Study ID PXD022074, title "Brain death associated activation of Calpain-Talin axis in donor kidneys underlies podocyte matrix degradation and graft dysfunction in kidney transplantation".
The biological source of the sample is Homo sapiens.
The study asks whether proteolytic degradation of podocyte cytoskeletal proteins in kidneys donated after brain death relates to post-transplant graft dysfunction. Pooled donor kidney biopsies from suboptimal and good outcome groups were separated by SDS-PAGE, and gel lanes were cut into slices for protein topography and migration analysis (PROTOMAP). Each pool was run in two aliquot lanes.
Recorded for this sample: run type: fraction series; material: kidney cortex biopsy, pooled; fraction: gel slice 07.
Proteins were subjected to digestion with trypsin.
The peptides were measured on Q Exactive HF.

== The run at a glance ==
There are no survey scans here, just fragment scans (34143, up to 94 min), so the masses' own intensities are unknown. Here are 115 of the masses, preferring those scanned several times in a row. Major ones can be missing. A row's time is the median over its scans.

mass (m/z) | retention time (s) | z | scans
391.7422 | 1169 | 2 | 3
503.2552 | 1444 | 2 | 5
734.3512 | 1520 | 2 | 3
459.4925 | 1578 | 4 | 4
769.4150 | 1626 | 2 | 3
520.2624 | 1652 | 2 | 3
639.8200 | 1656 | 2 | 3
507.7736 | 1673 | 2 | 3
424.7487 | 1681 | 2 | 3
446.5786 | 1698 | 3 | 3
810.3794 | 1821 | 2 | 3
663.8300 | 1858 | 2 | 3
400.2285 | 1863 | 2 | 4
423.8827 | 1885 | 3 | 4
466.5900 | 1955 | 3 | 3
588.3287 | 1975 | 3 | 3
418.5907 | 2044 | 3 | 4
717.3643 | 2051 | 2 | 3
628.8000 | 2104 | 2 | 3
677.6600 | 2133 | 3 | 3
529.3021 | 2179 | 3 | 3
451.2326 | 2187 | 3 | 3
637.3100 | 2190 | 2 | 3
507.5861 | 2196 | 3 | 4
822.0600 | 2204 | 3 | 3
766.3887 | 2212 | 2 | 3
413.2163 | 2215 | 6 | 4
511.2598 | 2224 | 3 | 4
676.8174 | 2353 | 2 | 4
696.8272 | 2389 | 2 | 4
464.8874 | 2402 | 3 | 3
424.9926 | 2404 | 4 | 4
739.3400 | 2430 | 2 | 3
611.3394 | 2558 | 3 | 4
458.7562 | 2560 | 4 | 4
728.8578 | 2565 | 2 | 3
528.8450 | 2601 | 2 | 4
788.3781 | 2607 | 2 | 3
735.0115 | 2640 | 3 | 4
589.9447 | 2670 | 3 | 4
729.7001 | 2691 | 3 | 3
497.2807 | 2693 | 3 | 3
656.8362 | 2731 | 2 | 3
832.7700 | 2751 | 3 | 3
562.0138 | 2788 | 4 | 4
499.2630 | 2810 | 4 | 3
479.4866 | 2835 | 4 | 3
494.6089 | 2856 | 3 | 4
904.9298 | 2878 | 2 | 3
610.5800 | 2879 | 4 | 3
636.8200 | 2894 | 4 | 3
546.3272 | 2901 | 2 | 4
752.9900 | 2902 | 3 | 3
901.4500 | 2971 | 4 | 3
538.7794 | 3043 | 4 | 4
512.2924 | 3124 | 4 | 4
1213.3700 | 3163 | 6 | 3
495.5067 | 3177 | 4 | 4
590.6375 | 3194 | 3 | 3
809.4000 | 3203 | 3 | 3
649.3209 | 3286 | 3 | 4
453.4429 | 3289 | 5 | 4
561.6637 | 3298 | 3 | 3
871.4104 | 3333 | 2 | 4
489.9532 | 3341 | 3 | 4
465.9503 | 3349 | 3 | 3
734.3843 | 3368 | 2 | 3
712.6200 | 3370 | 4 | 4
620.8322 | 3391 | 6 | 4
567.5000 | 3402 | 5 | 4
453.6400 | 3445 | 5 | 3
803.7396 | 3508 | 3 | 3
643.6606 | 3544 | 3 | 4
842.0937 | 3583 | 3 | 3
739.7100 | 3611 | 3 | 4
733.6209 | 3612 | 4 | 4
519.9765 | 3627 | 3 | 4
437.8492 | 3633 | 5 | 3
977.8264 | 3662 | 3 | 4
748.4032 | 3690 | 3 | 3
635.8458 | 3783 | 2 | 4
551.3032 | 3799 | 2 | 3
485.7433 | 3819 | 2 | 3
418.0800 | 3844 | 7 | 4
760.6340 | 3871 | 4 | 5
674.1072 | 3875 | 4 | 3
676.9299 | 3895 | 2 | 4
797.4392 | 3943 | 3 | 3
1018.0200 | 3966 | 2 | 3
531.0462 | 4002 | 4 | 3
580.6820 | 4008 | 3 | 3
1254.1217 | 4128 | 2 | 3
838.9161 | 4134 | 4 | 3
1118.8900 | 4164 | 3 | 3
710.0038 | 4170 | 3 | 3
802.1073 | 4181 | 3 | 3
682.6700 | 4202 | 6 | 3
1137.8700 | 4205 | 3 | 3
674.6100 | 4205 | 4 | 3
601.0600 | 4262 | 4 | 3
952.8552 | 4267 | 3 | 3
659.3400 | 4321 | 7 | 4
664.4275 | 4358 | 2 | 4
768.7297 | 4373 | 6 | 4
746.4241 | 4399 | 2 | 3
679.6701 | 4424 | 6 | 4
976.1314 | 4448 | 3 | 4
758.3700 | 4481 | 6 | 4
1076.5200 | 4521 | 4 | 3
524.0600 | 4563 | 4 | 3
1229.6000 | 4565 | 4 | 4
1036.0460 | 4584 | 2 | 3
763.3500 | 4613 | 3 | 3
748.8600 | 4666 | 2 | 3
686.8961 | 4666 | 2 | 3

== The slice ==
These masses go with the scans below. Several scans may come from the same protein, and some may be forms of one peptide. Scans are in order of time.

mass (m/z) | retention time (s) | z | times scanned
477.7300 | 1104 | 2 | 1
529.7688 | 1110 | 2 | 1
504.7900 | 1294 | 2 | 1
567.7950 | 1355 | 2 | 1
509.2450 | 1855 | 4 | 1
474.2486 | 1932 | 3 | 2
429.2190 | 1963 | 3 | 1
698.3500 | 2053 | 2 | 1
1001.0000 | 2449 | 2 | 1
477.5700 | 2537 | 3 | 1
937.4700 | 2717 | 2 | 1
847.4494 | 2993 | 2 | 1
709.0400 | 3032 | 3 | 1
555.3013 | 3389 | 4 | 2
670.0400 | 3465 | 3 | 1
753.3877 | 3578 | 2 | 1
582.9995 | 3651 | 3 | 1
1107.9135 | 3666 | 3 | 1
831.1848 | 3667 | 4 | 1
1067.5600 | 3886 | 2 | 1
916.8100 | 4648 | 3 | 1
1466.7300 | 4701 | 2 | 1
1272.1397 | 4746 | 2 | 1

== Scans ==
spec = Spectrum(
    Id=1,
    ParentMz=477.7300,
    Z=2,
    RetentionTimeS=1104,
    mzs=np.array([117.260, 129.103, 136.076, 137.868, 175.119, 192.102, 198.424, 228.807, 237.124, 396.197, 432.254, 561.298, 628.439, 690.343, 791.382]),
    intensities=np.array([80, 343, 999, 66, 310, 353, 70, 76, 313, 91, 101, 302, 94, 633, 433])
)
Interpreted peaks: 175.119 = y1 +R; 432.254 = y3 +KE; 561.298 = y4 +E; 690.343 = y5 +E; 791.382 = y6 +T; 396.197 = y6^2+; 237.124 = a2; 136.076 = Y immonium
Top hit: YTEEKER [confident]
Source protein: Actin filament-associated protein 1-like 2 (AFAP1L2, Q8N4X5)

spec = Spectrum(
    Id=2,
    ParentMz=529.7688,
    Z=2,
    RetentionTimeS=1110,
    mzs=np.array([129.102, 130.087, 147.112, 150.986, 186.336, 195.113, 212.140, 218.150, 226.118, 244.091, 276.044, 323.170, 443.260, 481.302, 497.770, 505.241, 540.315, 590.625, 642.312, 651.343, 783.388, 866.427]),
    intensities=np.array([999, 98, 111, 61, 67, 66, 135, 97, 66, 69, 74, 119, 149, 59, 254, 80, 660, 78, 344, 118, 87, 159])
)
Interpreted peaks: 147.112 = y1 +K; 218.150 = y2 +A; 443.260 = y4 +PQ; 540.315 = y5 +P; 129.102 = y1-H2O; 130.087 = y1-NH3; 651.343 = y6-NH3; 212.140 = b2-CH4SO; 497.770 = precursor-CH4SO^2+; 323.170 = internal QPP
Top hit: KM[+15.9949]DQPPQAK [confident]
Source protein: Heat shock 70 kDa protein 4 (HSPA4, P34932)

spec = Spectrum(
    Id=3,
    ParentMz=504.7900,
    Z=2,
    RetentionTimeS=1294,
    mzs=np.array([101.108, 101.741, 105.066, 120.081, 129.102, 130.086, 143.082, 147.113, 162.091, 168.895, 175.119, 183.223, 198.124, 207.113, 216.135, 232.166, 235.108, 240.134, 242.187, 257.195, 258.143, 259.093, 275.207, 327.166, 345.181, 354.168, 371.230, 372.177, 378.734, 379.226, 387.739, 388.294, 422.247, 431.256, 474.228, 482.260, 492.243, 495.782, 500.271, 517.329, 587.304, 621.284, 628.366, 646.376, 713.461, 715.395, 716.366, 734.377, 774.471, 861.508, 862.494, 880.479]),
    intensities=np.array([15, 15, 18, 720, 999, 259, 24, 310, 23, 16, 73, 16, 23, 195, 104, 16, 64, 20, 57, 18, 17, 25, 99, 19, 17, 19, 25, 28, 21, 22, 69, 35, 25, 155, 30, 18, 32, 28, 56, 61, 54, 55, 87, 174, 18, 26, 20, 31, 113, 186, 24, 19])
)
Interpreted peaks: 147.113 = y1 +K; 275.207 = y2 +K; 388.294 = y3 +L; 517.329 = y4 +E; 646.376 = y5 +E; 774.471 = y6 +K; 387.739 = y6^2+; 861.508 = y7 +S; 431.256 = y7^2+; 235.108 = b2 +FS; 492.243 = b4 +KE; 621.284 = b5 +E; 734.377 = b6 +L; 129.102 = y1-H2O; 130.086 = y1-NH3; 257.195 = y2-H2O; 628.366 = y5-H2O; 378.734 = y6-H2O^2+; 379.226 = y6-NH3^2+; 422.247 = y7-H2O^2+; 474.228 = b4-H2O; 716.366 = b6-H2O; 207.113 = a2; 495.782 = precursor-H2O^2+; 198.124 = internal SK-H2O; 216.135 = internal SK; 240.134 = internal KE-H2O; 242.187 = internal LK; 258.143 = internal KE; 259.093 = internal EE; 354.168 = internal EEL-H2O; 371.230 = internal ELK; 372.177 = internal EEL; 500.271 = internal KEEL; 101.108 = K immonium; 120.081 = F immonium
Top hit: FSKEELKK [confident]
Source protein: Cell division cycle 5-like protein (CDC5L, Q99459)

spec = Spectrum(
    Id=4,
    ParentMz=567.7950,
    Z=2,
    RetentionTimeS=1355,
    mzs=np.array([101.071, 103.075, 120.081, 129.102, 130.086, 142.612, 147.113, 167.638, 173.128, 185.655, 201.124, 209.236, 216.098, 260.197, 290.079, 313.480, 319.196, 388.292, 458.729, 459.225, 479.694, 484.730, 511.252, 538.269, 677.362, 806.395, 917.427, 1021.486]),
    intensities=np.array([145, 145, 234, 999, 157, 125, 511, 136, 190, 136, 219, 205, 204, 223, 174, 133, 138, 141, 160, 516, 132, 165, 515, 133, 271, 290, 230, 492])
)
Interpreted peaks: 147.113 = y1 +K; 260.197 = y2 +L; 388.292 = y3 +K; 677.362 = y5 +C[+57.0215]E; 806.395 = y6 +E; 1021.486 = y8 +SQ; 511.252 = y8^2+; 201.124 = b2 +LS; 129.102 = y1-H2O; 130.086 = y1-NH3; 917.427 = y7-NH3; 458.729 = y7-H2O^2+; 459.225 = y7-NH3^2+; 173.128 = a2; 216.098 = internal SQ; 290.079 = internal EC[+57.0215]; 101.071 = Q immonium
Top hit: LSQEC[+57.0215]EKLK [confident]
Source protein: Heat shock 70 kDa protein 4 (HSPA4, P34932)

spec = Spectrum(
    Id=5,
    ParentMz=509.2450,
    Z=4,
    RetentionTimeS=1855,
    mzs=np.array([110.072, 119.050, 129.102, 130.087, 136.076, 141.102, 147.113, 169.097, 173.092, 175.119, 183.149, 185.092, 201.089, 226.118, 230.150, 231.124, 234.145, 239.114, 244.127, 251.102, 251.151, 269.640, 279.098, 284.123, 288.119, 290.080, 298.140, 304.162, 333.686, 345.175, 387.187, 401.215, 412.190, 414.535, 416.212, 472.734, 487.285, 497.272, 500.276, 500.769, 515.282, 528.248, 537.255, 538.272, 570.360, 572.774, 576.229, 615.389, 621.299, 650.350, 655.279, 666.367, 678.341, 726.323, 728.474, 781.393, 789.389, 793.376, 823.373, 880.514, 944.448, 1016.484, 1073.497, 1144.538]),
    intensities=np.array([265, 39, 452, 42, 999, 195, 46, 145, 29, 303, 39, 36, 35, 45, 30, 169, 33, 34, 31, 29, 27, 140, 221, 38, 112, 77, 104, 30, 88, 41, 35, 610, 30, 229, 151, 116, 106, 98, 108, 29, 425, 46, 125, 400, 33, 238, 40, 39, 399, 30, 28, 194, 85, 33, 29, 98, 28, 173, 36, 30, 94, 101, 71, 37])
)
Interpreted peaks: 175.119 = y1 +R; 304.162 = y2 +E; 401.215 = y3 +P; 538.272 = y4 +H; 269.640 = y4^2+; 666.367 = y5 +K; 333.686 = y5^2+; 781.393 = y6 +D; 944.448 = y7 +Y; 472.734 = y7^2+; 1073.497 = y8 +E; 537.255 = y8^2+; 1144.538 = y9 +A; 572.774 = y9^2+; 621.299 = y10^2+ +P; 414.535 = y10^3+; 230.150 = b2 +KT; 345.175 = b3 +D; 173.092 = b3^2+; 416.212 = b4 +A; 515.282 = b5 +V; 678.341 = b6 +Y; 793.376 = b7 +D; 528.248 = y8-H2O^2+; 497.272 = b5-H2O; 487.285 = a5; 650.350 = a6; 141.102 = internal PA-CO; 169.097 = internal PA; 201.089 = internal AE; 244.127 = internal DK; 251.102 = internal YD-CO; 279.098 = internal YD; 284.123 = internal DPA; 288.119 = internal TDA; 298.140 = internal PAE; 387.187 = internal TDAV; 576.229 = internal PAEYD; 110.072 = H immonium; 136.076 = Y immonium
Top hit: KTDAVYDPAEYDKHPER [confident]
Source protein: Alpha-aminoadipic semialdehyde synthase, mitochondrial (AASS, Q9UDR5)

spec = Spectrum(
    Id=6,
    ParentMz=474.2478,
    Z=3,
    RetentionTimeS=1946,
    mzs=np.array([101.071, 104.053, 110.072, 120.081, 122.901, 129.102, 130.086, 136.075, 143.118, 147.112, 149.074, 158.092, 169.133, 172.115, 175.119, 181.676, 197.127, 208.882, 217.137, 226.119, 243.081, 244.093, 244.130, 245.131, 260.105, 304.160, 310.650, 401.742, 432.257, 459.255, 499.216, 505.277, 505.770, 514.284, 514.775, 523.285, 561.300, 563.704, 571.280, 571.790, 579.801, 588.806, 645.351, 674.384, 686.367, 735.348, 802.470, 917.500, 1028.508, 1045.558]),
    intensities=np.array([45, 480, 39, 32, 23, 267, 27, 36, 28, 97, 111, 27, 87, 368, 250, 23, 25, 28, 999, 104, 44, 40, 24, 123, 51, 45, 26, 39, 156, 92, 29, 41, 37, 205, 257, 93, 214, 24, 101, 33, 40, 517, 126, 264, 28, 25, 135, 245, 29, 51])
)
Interpreted peaks: 175.119 = y1 +R; 304.160 = y2 +E; 432.257 = y3 +K; 561.300 = y4 +E; 674.384 = y5 +L; 802.470 = y6 +K; 401.742 = y6^2+; 917.500 = y7 +D; 459.255 = y7^2+; 1045.558 = y8 +Q; 523.285 = y8^2+; 588.806 = y9^2+ +M; 645.351 = y10^2+ +I; 245.131 = b2 +MI; 158.092 = y1-NH3; 514.284 = y8-H2O^2+; 514.775 = y8-NH3^2+; 579.801 = y9-H2O^2+; 217.137 = a2; 244.093 = internal QD; 244.130 = internal DK; 260.105 = internal MQ; 101.071 = Q immonium; 104.053 = M immonium
Top hit: MIMQDKLEKER [confident]
Source protein: Heat shock 70 kDa protein 4 (HSPA4, P34932) (or a close relative)

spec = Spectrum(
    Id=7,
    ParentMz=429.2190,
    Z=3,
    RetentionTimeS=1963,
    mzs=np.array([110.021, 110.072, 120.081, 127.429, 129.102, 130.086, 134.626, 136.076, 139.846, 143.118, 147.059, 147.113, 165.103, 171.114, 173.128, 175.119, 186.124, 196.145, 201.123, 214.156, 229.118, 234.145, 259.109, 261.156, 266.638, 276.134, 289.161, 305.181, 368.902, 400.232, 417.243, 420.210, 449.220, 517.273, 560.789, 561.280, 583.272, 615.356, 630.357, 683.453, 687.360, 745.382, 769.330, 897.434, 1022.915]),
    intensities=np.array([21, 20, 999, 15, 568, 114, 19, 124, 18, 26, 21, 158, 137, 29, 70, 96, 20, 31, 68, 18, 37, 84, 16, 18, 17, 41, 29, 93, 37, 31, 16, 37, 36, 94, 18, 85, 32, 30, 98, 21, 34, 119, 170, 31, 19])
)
Interpreted peaks: 147.113 = y1 +K; 234.145 = y2 +S; 305.181 = y3 +A; 420.210 = y4 +D; 583.272 = y5 +Y; 769.330 = y7 +GE; 897.434 = y8 +K; 449.220 = y8^2+; 276.134 = b2 +FQ; 129.102 = y1-H2O; 130.086 = y1-NH3; 560.789 = y10-H2O^2+; 561.280 = y10-NH3^2+; 259.109 = b2-NH3; 186.124 = internal KG; 120.081 = F immonium; 136.076 = Y immonium
Top hit: FQLKGEYDASK [confident]
Source protein: 17S U2 SnRNP complex component HTATSF1 (HTATSF1, O43719)

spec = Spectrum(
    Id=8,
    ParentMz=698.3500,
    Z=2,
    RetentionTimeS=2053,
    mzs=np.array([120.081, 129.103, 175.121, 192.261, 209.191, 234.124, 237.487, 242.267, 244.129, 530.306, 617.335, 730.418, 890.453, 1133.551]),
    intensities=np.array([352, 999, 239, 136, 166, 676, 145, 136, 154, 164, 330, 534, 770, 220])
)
Interpreted peaks: 175.121 = y1 +R; 530.306 = y4 +NQI; 617.335 = y5 +S; 730.418 = y6 +I; 890.453 = y7 +C[+57.0215]; 234.124 = a2; 244.129 = internal DK; 120.081 = F immonium
Top hit: NFDKC[+57.0215]ISNQIR via the M+1 peak [probable]
Source protein: Exocyst complex component 1 (EXOC1, Q9NV70)

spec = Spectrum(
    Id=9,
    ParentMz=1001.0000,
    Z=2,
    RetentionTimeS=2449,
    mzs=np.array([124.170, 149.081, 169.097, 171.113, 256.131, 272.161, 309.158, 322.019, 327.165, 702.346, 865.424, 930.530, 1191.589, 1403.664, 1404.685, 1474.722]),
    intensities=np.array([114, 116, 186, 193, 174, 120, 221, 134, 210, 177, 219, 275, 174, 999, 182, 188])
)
Interpreted peaks: 930.530 = y9; 702.346 = y13^2+; 1474.722 = y14 +A; 865.424 = y17^2+ +PAS; 171.113 = b2 +AV; 272.161 = b3 +T; 169.097 = internal PA; 256.131 = internal PAS; 327.165 = internal PASA
Top hit: AVTPASAPDC[+57.0215]TPVNSATTLK [probable]
Source protein: Actin filament-associated protein 1-like 2 (AFAP1L2, Q8N4X5)

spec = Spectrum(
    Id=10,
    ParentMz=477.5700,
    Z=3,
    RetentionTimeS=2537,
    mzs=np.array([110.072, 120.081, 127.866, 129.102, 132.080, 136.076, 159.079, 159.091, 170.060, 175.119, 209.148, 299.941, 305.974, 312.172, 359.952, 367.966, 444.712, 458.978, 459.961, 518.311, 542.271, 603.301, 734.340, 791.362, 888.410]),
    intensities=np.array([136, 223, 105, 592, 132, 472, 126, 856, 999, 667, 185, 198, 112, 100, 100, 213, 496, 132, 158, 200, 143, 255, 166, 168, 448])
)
Interpreted peaks: 175.119 = y1 +R; 603.301 = y4 +YQH; 734.340 = y5 +M; 791.362 = y6 +G; 888.410 = y7 +P; 444.712 = y7^2+; 542.271 = b4; 110.072 = H immonium; 136.076 = Y immonium; 159.091 = W immonium
Top hit: WQLNPGMYQHR via the M+1 peak [confident]
Source protein: Non-lysosomal glucosylceramidase (GBA2, Q9HCG7)

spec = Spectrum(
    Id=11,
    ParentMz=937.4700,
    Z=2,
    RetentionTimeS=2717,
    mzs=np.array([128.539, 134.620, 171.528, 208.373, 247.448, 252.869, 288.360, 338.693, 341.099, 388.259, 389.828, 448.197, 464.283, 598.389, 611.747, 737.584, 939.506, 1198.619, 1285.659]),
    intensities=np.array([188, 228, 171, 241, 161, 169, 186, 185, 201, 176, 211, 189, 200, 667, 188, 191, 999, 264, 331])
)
Interpreted peaks: 388.259 = y3 +LQK; 598.389 = y5 +PL; 939.506 = y8 +PDE; 1198.619 = y11 +TSA; 1285.659 = y12 +S
Top hit: TSSAELSTSAPDEPLLQK [probable]
Source protein: Serine/threonine-protein kinase D1 (PRKD1, Q15139)

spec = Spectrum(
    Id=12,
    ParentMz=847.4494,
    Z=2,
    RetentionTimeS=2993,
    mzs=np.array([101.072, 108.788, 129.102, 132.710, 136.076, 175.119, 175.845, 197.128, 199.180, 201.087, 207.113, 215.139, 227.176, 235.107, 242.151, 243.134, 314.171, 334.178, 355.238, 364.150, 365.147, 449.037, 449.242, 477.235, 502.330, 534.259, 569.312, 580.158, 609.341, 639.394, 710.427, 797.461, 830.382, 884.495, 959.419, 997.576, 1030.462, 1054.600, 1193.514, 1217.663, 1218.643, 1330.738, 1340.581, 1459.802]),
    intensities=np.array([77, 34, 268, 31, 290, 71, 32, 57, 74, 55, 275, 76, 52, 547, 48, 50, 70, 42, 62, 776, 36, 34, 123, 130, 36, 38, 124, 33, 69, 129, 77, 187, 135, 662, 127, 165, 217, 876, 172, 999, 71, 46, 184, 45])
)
Interpreted peaks: 175.119 = y1 +R; 502.330 = y4 +TLL; 639.394 = y5 +H; 710.427 = y6 +A; 797.461 = y7 +S; 884.495 = y8 +S; 997.576 = y9 +I; 1054.600 = y10 +G; 1217.663 = y11 +Y; 609.341 = y11^2+; 1330.738 = y12 +I; 1459.802 = y13 +E; 235.107 = b2 +YA; 364.150 = b3 +E; 477.235 = b4 +I; 207.113 = a2; 449.242 = a4; 197.128 = internal TL-H2O; 199.180 = internal LL-CO; 201.087 = internal AE; 215.139 = internal TL; 227.176 = internal LL; 243.134 = internal EI; 314.171 = internal AEI; 334.178 = internal IYG; 136.076 = Y immonium
Top hit: YAEIYGISSAHTLLR [confident]
Source protein: Alpha-aminoadipic semialdehyde synthase, mitochondrial (AASS, Q9UDR5)

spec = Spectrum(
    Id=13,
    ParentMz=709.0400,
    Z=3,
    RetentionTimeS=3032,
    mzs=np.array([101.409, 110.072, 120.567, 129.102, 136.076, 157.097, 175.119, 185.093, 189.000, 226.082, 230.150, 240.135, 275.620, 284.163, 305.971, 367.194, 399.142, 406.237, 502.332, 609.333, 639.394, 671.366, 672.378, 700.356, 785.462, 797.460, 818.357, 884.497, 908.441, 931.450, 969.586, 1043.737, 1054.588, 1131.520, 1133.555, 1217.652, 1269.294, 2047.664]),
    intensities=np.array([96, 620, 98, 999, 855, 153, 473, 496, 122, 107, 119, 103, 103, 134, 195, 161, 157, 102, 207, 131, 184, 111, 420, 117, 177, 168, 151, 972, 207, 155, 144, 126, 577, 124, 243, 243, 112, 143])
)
Relative to scan 12, this peptide measures about 431.21 Da heavier. The peaks in common include that scan's y1, y4, y5, y7, y8, y10, y11 and y11^2+. Shifted by that mass: that scan's b4 to 908.441 (b8 here).
Interpreted peaks: 175.119 = y1 +R; 502.332 = y4 +TLL; 639.394 = y5 +H; 797.460 = y7 +SA; 884.497 = y8 +S; 1054.588 = y10 +GI; 1217.652 = y11 +Y; 609.333 = y11^2+; 908.441 = b8; 230.150 = internal TK; 110.072 = H immonium; 136.076 = Y immonium
Top hit: DSTKYAEIYGISSAHTLLR [probable]
Source protein: Alpha-aminoadipic semialdehyde synthase, mitochondrial (AASS, Q9UDR5)

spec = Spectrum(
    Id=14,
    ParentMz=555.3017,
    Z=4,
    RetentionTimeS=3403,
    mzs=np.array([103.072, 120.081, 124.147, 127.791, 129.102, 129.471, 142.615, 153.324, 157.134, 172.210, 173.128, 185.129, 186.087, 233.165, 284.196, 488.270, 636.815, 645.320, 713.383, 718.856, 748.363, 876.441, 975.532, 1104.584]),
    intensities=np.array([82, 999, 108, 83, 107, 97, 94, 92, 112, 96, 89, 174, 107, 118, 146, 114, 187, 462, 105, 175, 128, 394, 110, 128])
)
Interpreted peaks: 713.383 = y5; 876.441 = y6 +Y; 975.532 = y7 +V; 488.270 = y7^2+; 645.320 = y10^2+ +GQE; 718.856 = y11^2+ +F; 185.129 = b2 +IA; 284.196 = b3 +V; 129.102 = y1-H2O; 636.815 = y10-NH3^2+; 157.134 = a2; 186.087 = internal GQ; 120.081 = F immonium
Top hit: IAVIGQSLFGQEVYC[+57.0215]HLRK [probable]
Source protein: Cytosolic 10-formyltetrahydrofolate dehydrogenase (ALDH1L1, O75891)

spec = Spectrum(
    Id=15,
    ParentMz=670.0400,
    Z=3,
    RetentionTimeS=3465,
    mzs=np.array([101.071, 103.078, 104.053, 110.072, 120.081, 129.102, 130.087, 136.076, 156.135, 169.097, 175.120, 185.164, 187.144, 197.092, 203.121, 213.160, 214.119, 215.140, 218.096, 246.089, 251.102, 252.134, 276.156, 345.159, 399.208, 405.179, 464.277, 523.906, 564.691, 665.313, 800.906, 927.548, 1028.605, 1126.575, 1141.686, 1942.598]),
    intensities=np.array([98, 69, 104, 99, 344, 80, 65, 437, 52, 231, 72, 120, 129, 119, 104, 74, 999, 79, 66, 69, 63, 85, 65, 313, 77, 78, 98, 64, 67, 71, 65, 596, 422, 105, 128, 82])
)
Interpreted peaks: 276.156 = y2 +EK; 927.548 = y8; 464.277 = y8^2+; 1028.605 = y9 +T; 1141.686 = y10 +I; 214.119 = b2 +VN; 345.159 = b3 +M; 129.102 = y1-H2O; 130.087 = y1-NH3; 197.092 = b2-NH3; 169.097 = internal PA; 187.144 = internal IT-CO; 215.140 = internal IT; 218.096 = internal NM-CO; 246.089 = internal NM; 251.102 = internal SY; 104.053 = M immonium; 136.076 = Y immonium
Top hit: VNMVTASYITPALKELEK via the M+1 peak [probable]
Source protein: Alpha-aminoadipic semialdehyde synthase, mitochondrial (AASS, Q9UDR5)

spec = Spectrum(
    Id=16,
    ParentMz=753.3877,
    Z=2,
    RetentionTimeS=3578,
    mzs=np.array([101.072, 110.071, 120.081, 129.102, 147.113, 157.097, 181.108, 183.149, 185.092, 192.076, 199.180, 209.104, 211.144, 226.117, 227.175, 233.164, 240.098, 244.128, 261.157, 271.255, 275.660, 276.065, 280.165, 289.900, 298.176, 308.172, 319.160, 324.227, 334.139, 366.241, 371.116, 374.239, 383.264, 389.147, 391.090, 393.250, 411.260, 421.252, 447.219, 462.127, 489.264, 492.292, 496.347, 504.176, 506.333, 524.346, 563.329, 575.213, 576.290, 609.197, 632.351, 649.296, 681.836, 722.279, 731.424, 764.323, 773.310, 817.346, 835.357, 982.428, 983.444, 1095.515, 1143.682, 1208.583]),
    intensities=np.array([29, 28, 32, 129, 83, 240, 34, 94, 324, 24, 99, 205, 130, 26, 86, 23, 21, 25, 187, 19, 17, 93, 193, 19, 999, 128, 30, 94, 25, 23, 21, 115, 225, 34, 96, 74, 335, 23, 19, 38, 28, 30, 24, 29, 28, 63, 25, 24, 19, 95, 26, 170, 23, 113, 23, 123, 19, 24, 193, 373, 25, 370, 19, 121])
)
Interpreted peaks: 147.113 = y1 +K; 261.157 = y2 +N; 374.239 = y3 +L; 489.264 = y4 +D; 649.296 = y5 +C[+57.0215]; 764.323 = y6 +D; 835.357 = y7 +A; 982.428 = y8 +F; 1095.515 = y9 +I; 185.092 = b2 +SP; 298.176 = b3 +L; 411.260 = b4 +I; 524.346 = b5 +I; 129.102 = y1-H2O; 244.128 = y2-NH3; 817.346 = y7-H2O; 280.165 = b3-H2O; 393.250 = b4-H2O; 506.333 = b5-H2O; 157.097 = a2; 383.264 = a4; 496.347 = a5; 183.149 = internal PL-CO; 199.180 = internal LI-CO; 211.144 = internal PL; 227.175 = internal LI; 276.065 = internal DC[+57.0215]; 324.227 = internal PLI; 334.139 = internal FAD; 389.147 = internal C[+57.0215]DL; 391.090 = internal DC[+57.0215]D; 462.127 = internal ADC[+57.0215]D; 504.176 = internal DC[+57.0215]DL; 120.081 = F immonium
Top hit: SPLIIFADC[+57.0215]DLNK [confident]
Source protein: Cytosolic 10-formyltetrahydrofolate dehydrogenase (ALDH1L1, O75891)
Apparently also in the isolation window: AHVLAASVEQATENFLEKGDK/3 at m/z 753.05, with 209.104 = b2; 308.172 = b3; 319.160 = y3; 421.252 = b4; 492.292 = b5; 563.329 = b6

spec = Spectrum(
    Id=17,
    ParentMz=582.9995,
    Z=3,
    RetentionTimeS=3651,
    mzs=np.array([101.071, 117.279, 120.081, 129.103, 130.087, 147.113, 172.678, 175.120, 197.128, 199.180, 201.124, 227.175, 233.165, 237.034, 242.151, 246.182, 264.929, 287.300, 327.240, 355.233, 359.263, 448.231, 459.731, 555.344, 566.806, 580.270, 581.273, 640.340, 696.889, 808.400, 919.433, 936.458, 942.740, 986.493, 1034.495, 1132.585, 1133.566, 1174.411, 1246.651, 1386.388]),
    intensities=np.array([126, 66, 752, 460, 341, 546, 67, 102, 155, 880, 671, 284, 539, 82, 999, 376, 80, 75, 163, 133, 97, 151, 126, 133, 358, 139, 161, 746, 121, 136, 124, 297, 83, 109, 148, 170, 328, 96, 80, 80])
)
Interpreted peaks: 147.113 = y1 +K; 246.182 = y2 +V; 359.263 = y3 +L; 1132.585 = y10; 566.806 = y10^2+; 640.340 = y11^2+ +F; 696.889 = y12^2+ +L; 242.151 = b3 +AGL; 355.233 = b4 +I; 129.103 = y1-H2O; 130.087 = y1-NH3; 101.071 = a2; 327.240 = a4; 199.180 = internal LI-CO; 227.175 = internal LI; 120.081 = F immonium
Top hit: AGLILFGNDDKMLLVK [probable]
Source protein: Cytosolic 10-formyltetrahydrofolate dehydrogenase (ALDH1L1, O75891)

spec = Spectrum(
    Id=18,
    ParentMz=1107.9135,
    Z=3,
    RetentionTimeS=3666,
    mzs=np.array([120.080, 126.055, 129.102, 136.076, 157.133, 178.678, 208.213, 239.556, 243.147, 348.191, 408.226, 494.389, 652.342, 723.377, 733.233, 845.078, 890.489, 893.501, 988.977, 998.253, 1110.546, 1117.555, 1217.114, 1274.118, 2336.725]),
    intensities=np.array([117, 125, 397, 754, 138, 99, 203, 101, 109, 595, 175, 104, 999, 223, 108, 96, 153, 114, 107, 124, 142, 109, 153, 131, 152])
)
Interpreted peaks: 408.226 = y4; 652.342 = y6 +PF; 723.377 = y7 +A; 893.501 = y9 +VA; 348.191 = b3 +ALY; 890.489 = b8; 129.102 = y1-H2O; 157.133 = a2; 120.080 = F immonium; 136.076 = Y immonium
Top hit: ALYVSDKLQAGTVFVNTYNKTDVAAPFGGFK [possible]
Source protein: Cytosolic 10-formyltetrahydrofolate dehydrogenase (ALDH1L1, O75891), if the peptide is right

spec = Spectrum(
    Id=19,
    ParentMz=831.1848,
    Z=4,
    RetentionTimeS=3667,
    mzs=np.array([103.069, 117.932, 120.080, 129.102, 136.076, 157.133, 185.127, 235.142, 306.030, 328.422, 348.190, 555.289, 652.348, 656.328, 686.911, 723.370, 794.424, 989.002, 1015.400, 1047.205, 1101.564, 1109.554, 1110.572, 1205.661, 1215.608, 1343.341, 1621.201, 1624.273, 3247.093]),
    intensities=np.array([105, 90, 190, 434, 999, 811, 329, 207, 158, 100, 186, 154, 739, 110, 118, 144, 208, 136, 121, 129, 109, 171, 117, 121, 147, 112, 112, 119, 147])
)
Interpreted peaks: 555.289 = y5; 652.348 = y6 +P; 723.370 = y7 +A; 794.424 = y8 +A; 1109.554 = y11 +TDV; 185.127 = b2 +AL; 348.190 = b3 +Y; 129.102 = y1-H2O; 157.133 = a2; 120.080 = F immonium; 136.076 = Y immonium
Top hit: ALYVSDKLQAGTVFVNTYNKTDVAAPFGGFK [possible]
Source protein: Cytosolic 10-formyltetrahydrofolate dehydrogenase (ALDH1L1, O75891), if the peptide is right

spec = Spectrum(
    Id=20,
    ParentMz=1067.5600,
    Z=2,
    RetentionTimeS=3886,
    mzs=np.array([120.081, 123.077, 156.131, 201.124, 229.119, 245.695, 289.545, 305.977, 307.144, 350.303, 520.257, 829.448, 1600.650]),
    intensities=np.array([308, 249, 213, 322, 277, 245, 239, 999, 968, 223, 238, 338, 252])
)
Interpreted peaks: 307.144 = y2 +C[+57.0215]K; 520.257 = y4 +NV; 229.119 = b2 +DI; 201.124 = a2; 120.081 = F immonium
Top hit: DIFTPNDERLLSIVNVC[+57.0215]K via the M+1 peak [possible]
Source protein: Exocyst complex component 1 (EXOC1, Q9NV70), if the peptide is right

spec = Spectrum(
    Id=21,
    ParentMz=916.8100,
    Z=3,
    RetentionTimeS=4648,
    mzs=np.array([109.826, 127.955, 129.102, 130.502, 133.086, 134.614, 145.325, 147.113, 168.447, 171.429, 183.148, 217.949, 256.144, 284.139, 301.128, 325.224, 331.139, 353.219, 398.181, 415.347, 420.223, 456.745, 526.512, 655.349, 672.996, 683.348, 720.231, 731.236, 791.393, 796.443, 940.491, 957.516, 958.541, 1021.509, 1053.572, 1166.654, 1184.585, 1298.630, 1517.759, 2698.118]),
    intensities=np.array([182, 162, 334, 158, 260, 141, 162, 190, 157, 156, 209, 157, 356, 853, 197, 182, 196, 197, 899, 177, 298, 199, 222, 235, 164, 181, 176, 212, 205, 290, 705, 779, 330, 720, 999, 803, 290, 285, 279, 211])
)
Interpreted peaks: 147.113 = y1 +K; 420.223 = y3 +SW; 1021.509 = y8; 1184.585 = y9 +Y; 1298.630 = y10 +N; 791.393 = y12^2+ +PW; 256.144 = b5^2+; 940.491 = b9; 1053.572 = b10 +I; 1166.654 = b11 +I; 129.102 = y1-H2O; 957.516 = y8-CH4SO; 1517.759 = y12-CH4SO; 353.219 = internal PVGV; 398.181 = internal PWN
Top hit: KEPVGVC[+57.0215]GIIIPWNYPLM[+15.9949]MLSWK via the M+1 peak [possible]; KEPVGVC[+57.0215]GIIIPWNYPLMM[+15.9949]LSWK via the M+1 peak [possible]
The site of the modification is ambiguous.
Source protein: Cytosolic 10-formyltetrahydrofolate dehydrogenase (ALDH1L1, O75891)

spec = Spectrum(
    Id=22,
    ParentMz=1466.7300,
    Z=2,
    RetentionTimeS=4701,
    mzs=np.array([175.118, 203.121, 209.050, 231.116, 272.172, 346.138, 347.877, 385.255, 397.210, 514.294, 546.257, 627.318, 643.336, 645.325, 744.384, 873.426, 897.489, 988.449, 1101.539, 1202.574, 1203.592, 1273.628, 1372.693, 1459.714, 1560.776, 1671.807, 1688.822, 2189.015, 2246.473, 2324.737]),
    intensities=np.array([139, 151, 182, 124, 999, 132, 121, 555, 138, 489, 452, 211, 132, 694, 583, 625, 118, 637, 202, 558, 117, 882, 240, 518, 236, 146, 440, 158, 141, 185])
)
Interpreted peaks: 175.118 = y1 +R; 272.172 = y2 +P; 385.255 = y3 +L; 514.294 = y4 +E; 643.336 = y5 +E; 988.449 = y8 +DET; 1101.539 = y9 +L; 1202.574 = y10 +T; 1273.628 = y11 +A; 1372.693 = y12 +V; 1459.714 = y13 +S; 1560.776 = y14 +T; 1688.822 = y15 +Q; 231.116 = b2 +VM; 645.325 = b6; 744.384 = b7 +V; 873.426 = b8 +E; 1671.807 = y15-NH3; 627.318 = b6-H2O; 203.121 = a2
Top hit: VMVDSLVEQEIQTSVATLDETEELPR via the M+1 peak [likely]; VMVDSLVEQ[+0.9840]EIQTSVATLDETEELPR [unlikely]
Deamidation and a 13C precursor both add about 1 Da.
Source protein: Nuclear pore complex protein Nup107 (NUP107, P57740)

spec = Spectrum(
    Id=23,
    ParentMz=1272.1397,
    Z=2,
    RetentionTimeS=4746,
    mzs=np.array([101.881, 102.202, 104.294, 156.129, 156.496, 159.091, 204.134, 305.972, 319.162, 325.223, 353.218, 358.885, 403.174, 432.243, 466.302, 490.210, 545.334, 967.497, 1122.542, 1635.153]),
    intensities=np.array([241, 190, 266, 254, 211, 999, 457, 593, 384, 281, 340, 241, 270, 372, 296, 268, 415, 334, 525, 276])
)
Interpreted peaks: 204.134 = y2 +GK; 319.162 = y3 +D; 432.243 = y4 +L; 545.334 = y5 +L; 967.497 = y9; 403.174 = b3-H2O; 490.210 = b4-H2O; 353.218 = internal PVGV; 466.302 = internal PVGVL; 159.091 = W immonium
Top hit: FSWSPVGVLMNVMQSATYLLDGK [possible]
Source protein: Alpha-aminoadipic semialdehyde synthase, mitochondrial (AASS, Q9UDR5), if the peptide is right

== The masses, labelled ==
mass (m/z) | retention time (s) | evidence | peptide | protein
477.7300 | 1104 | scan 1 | YTEEKER | AFAP1L2
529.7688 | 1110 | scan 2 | KM[+15.9949]DQPPQAK | HSPA4
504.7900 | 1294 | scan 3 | FSKEELKK | CDC5L
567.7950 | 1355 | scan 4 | LSQEC[+57.0215]EKLK | HSPA4
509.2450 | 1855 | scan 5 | KTDAVYDPAEYDKHPER | AASS
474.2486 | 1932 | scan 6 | MIMQDKLEKER | HSPA4 (or a close relative)
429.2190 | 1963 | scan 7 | FQLKGEYDASK | HTATSF1
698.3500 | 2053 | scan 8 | NFDKC[+57.0215]ISNQIR via the M+1 peak | EXOC1
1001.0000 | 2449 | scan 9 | AVTPASAPDC[+57.0215]TPVNSATTLK | AFAP1L2
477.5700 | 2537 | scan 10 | WQLNPGMYQHR via the M+1 peak | GBA2
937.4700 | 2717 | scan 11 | TSSAELSTSAPDEPLLQK | PRKD1
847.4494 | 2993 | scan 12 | YAEIYGISSAHTLLR | AASS
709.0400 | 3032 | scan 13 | DSTKYAEIYGISSAHTLLR | AASS
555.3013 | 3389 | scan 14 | IAVIGQSLFGQEVYC[+57.0215]HLRK | ALDH1L1
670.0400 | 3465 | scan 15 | VNMVTASYITPALKELEK via the M+1 peak | AASS
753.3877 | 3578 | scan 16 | SPLIIFADC[+57.0215]DLNK | ALDH1L1
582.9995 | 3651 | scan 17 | AGLILFGNDDKMLLVK | ALDH1L1
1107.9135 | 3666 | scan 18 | ALYVSDKLQAGTVFVNTYNKTDVAAPFGGFK (uncertain) | ALDH1L1, if the peptide is right
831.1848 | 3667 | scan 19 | ALYVSDKLQAGTVFVNTYNKTDVAAPFGGFK (uncertain) | ALDH1L1, if the peptide is right
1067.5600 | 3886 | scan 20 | DIFTPNDERLLSIVNVC[+57.0215]K via the M+1 peak (uncertain) | EXOC1, if the peptide is right
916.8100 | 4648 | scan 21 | KEPVGVC[+57.0215]GIIIPWNYPLM[+15.9949]MLSWK via the M+1 peak (site uncertain) | ALDH1L1
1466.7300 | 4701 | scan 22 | VMVDSLVEQEIQTSVATLDETEELPR via the M+1 peak (uncertain) | NUP107
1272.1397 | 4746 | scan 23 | FSWSPVGVLMNVMQSATYLLDGK (uncertain) | AASS, if the peptide is right

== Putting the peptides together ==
- Scans 1 and 9: 2 peptides of Actin filament-associated protein 1-like 2 (AFAP1L2, Q8N4X5). These scans cover residues 668-674 and 772-791 of its 818 residues.
- Scans 2, 4 and 6: 3 peptides of Heat shock 70 kDa protein 4 (HSPA4, P34932). These scans cover residues 266-274, 560-568 and 604-614 of its 840 residues. 1 of the peptides could also come from a close relative.
- Scans 5, 12, 13 and 15: 4 peptides of Alpha-aminoadipic semialdehyde synthase, mitochondrial (AASS, Q9UDR5). These scans cover residues 274-290, 571-588 and 704-722 of its 926 residues. Scan 23 may belong here too.
- Scans 14, 16, 17 and 21: 4 peptides of Cytosolic 10-formyltetrahydrofolate dehydrogenase (ALDH1L1, O75891). These scans cover residues 3-21, 275-290, 561-583 and 678-690 of its 902 residues. Scans 18 and 19 may belong here too.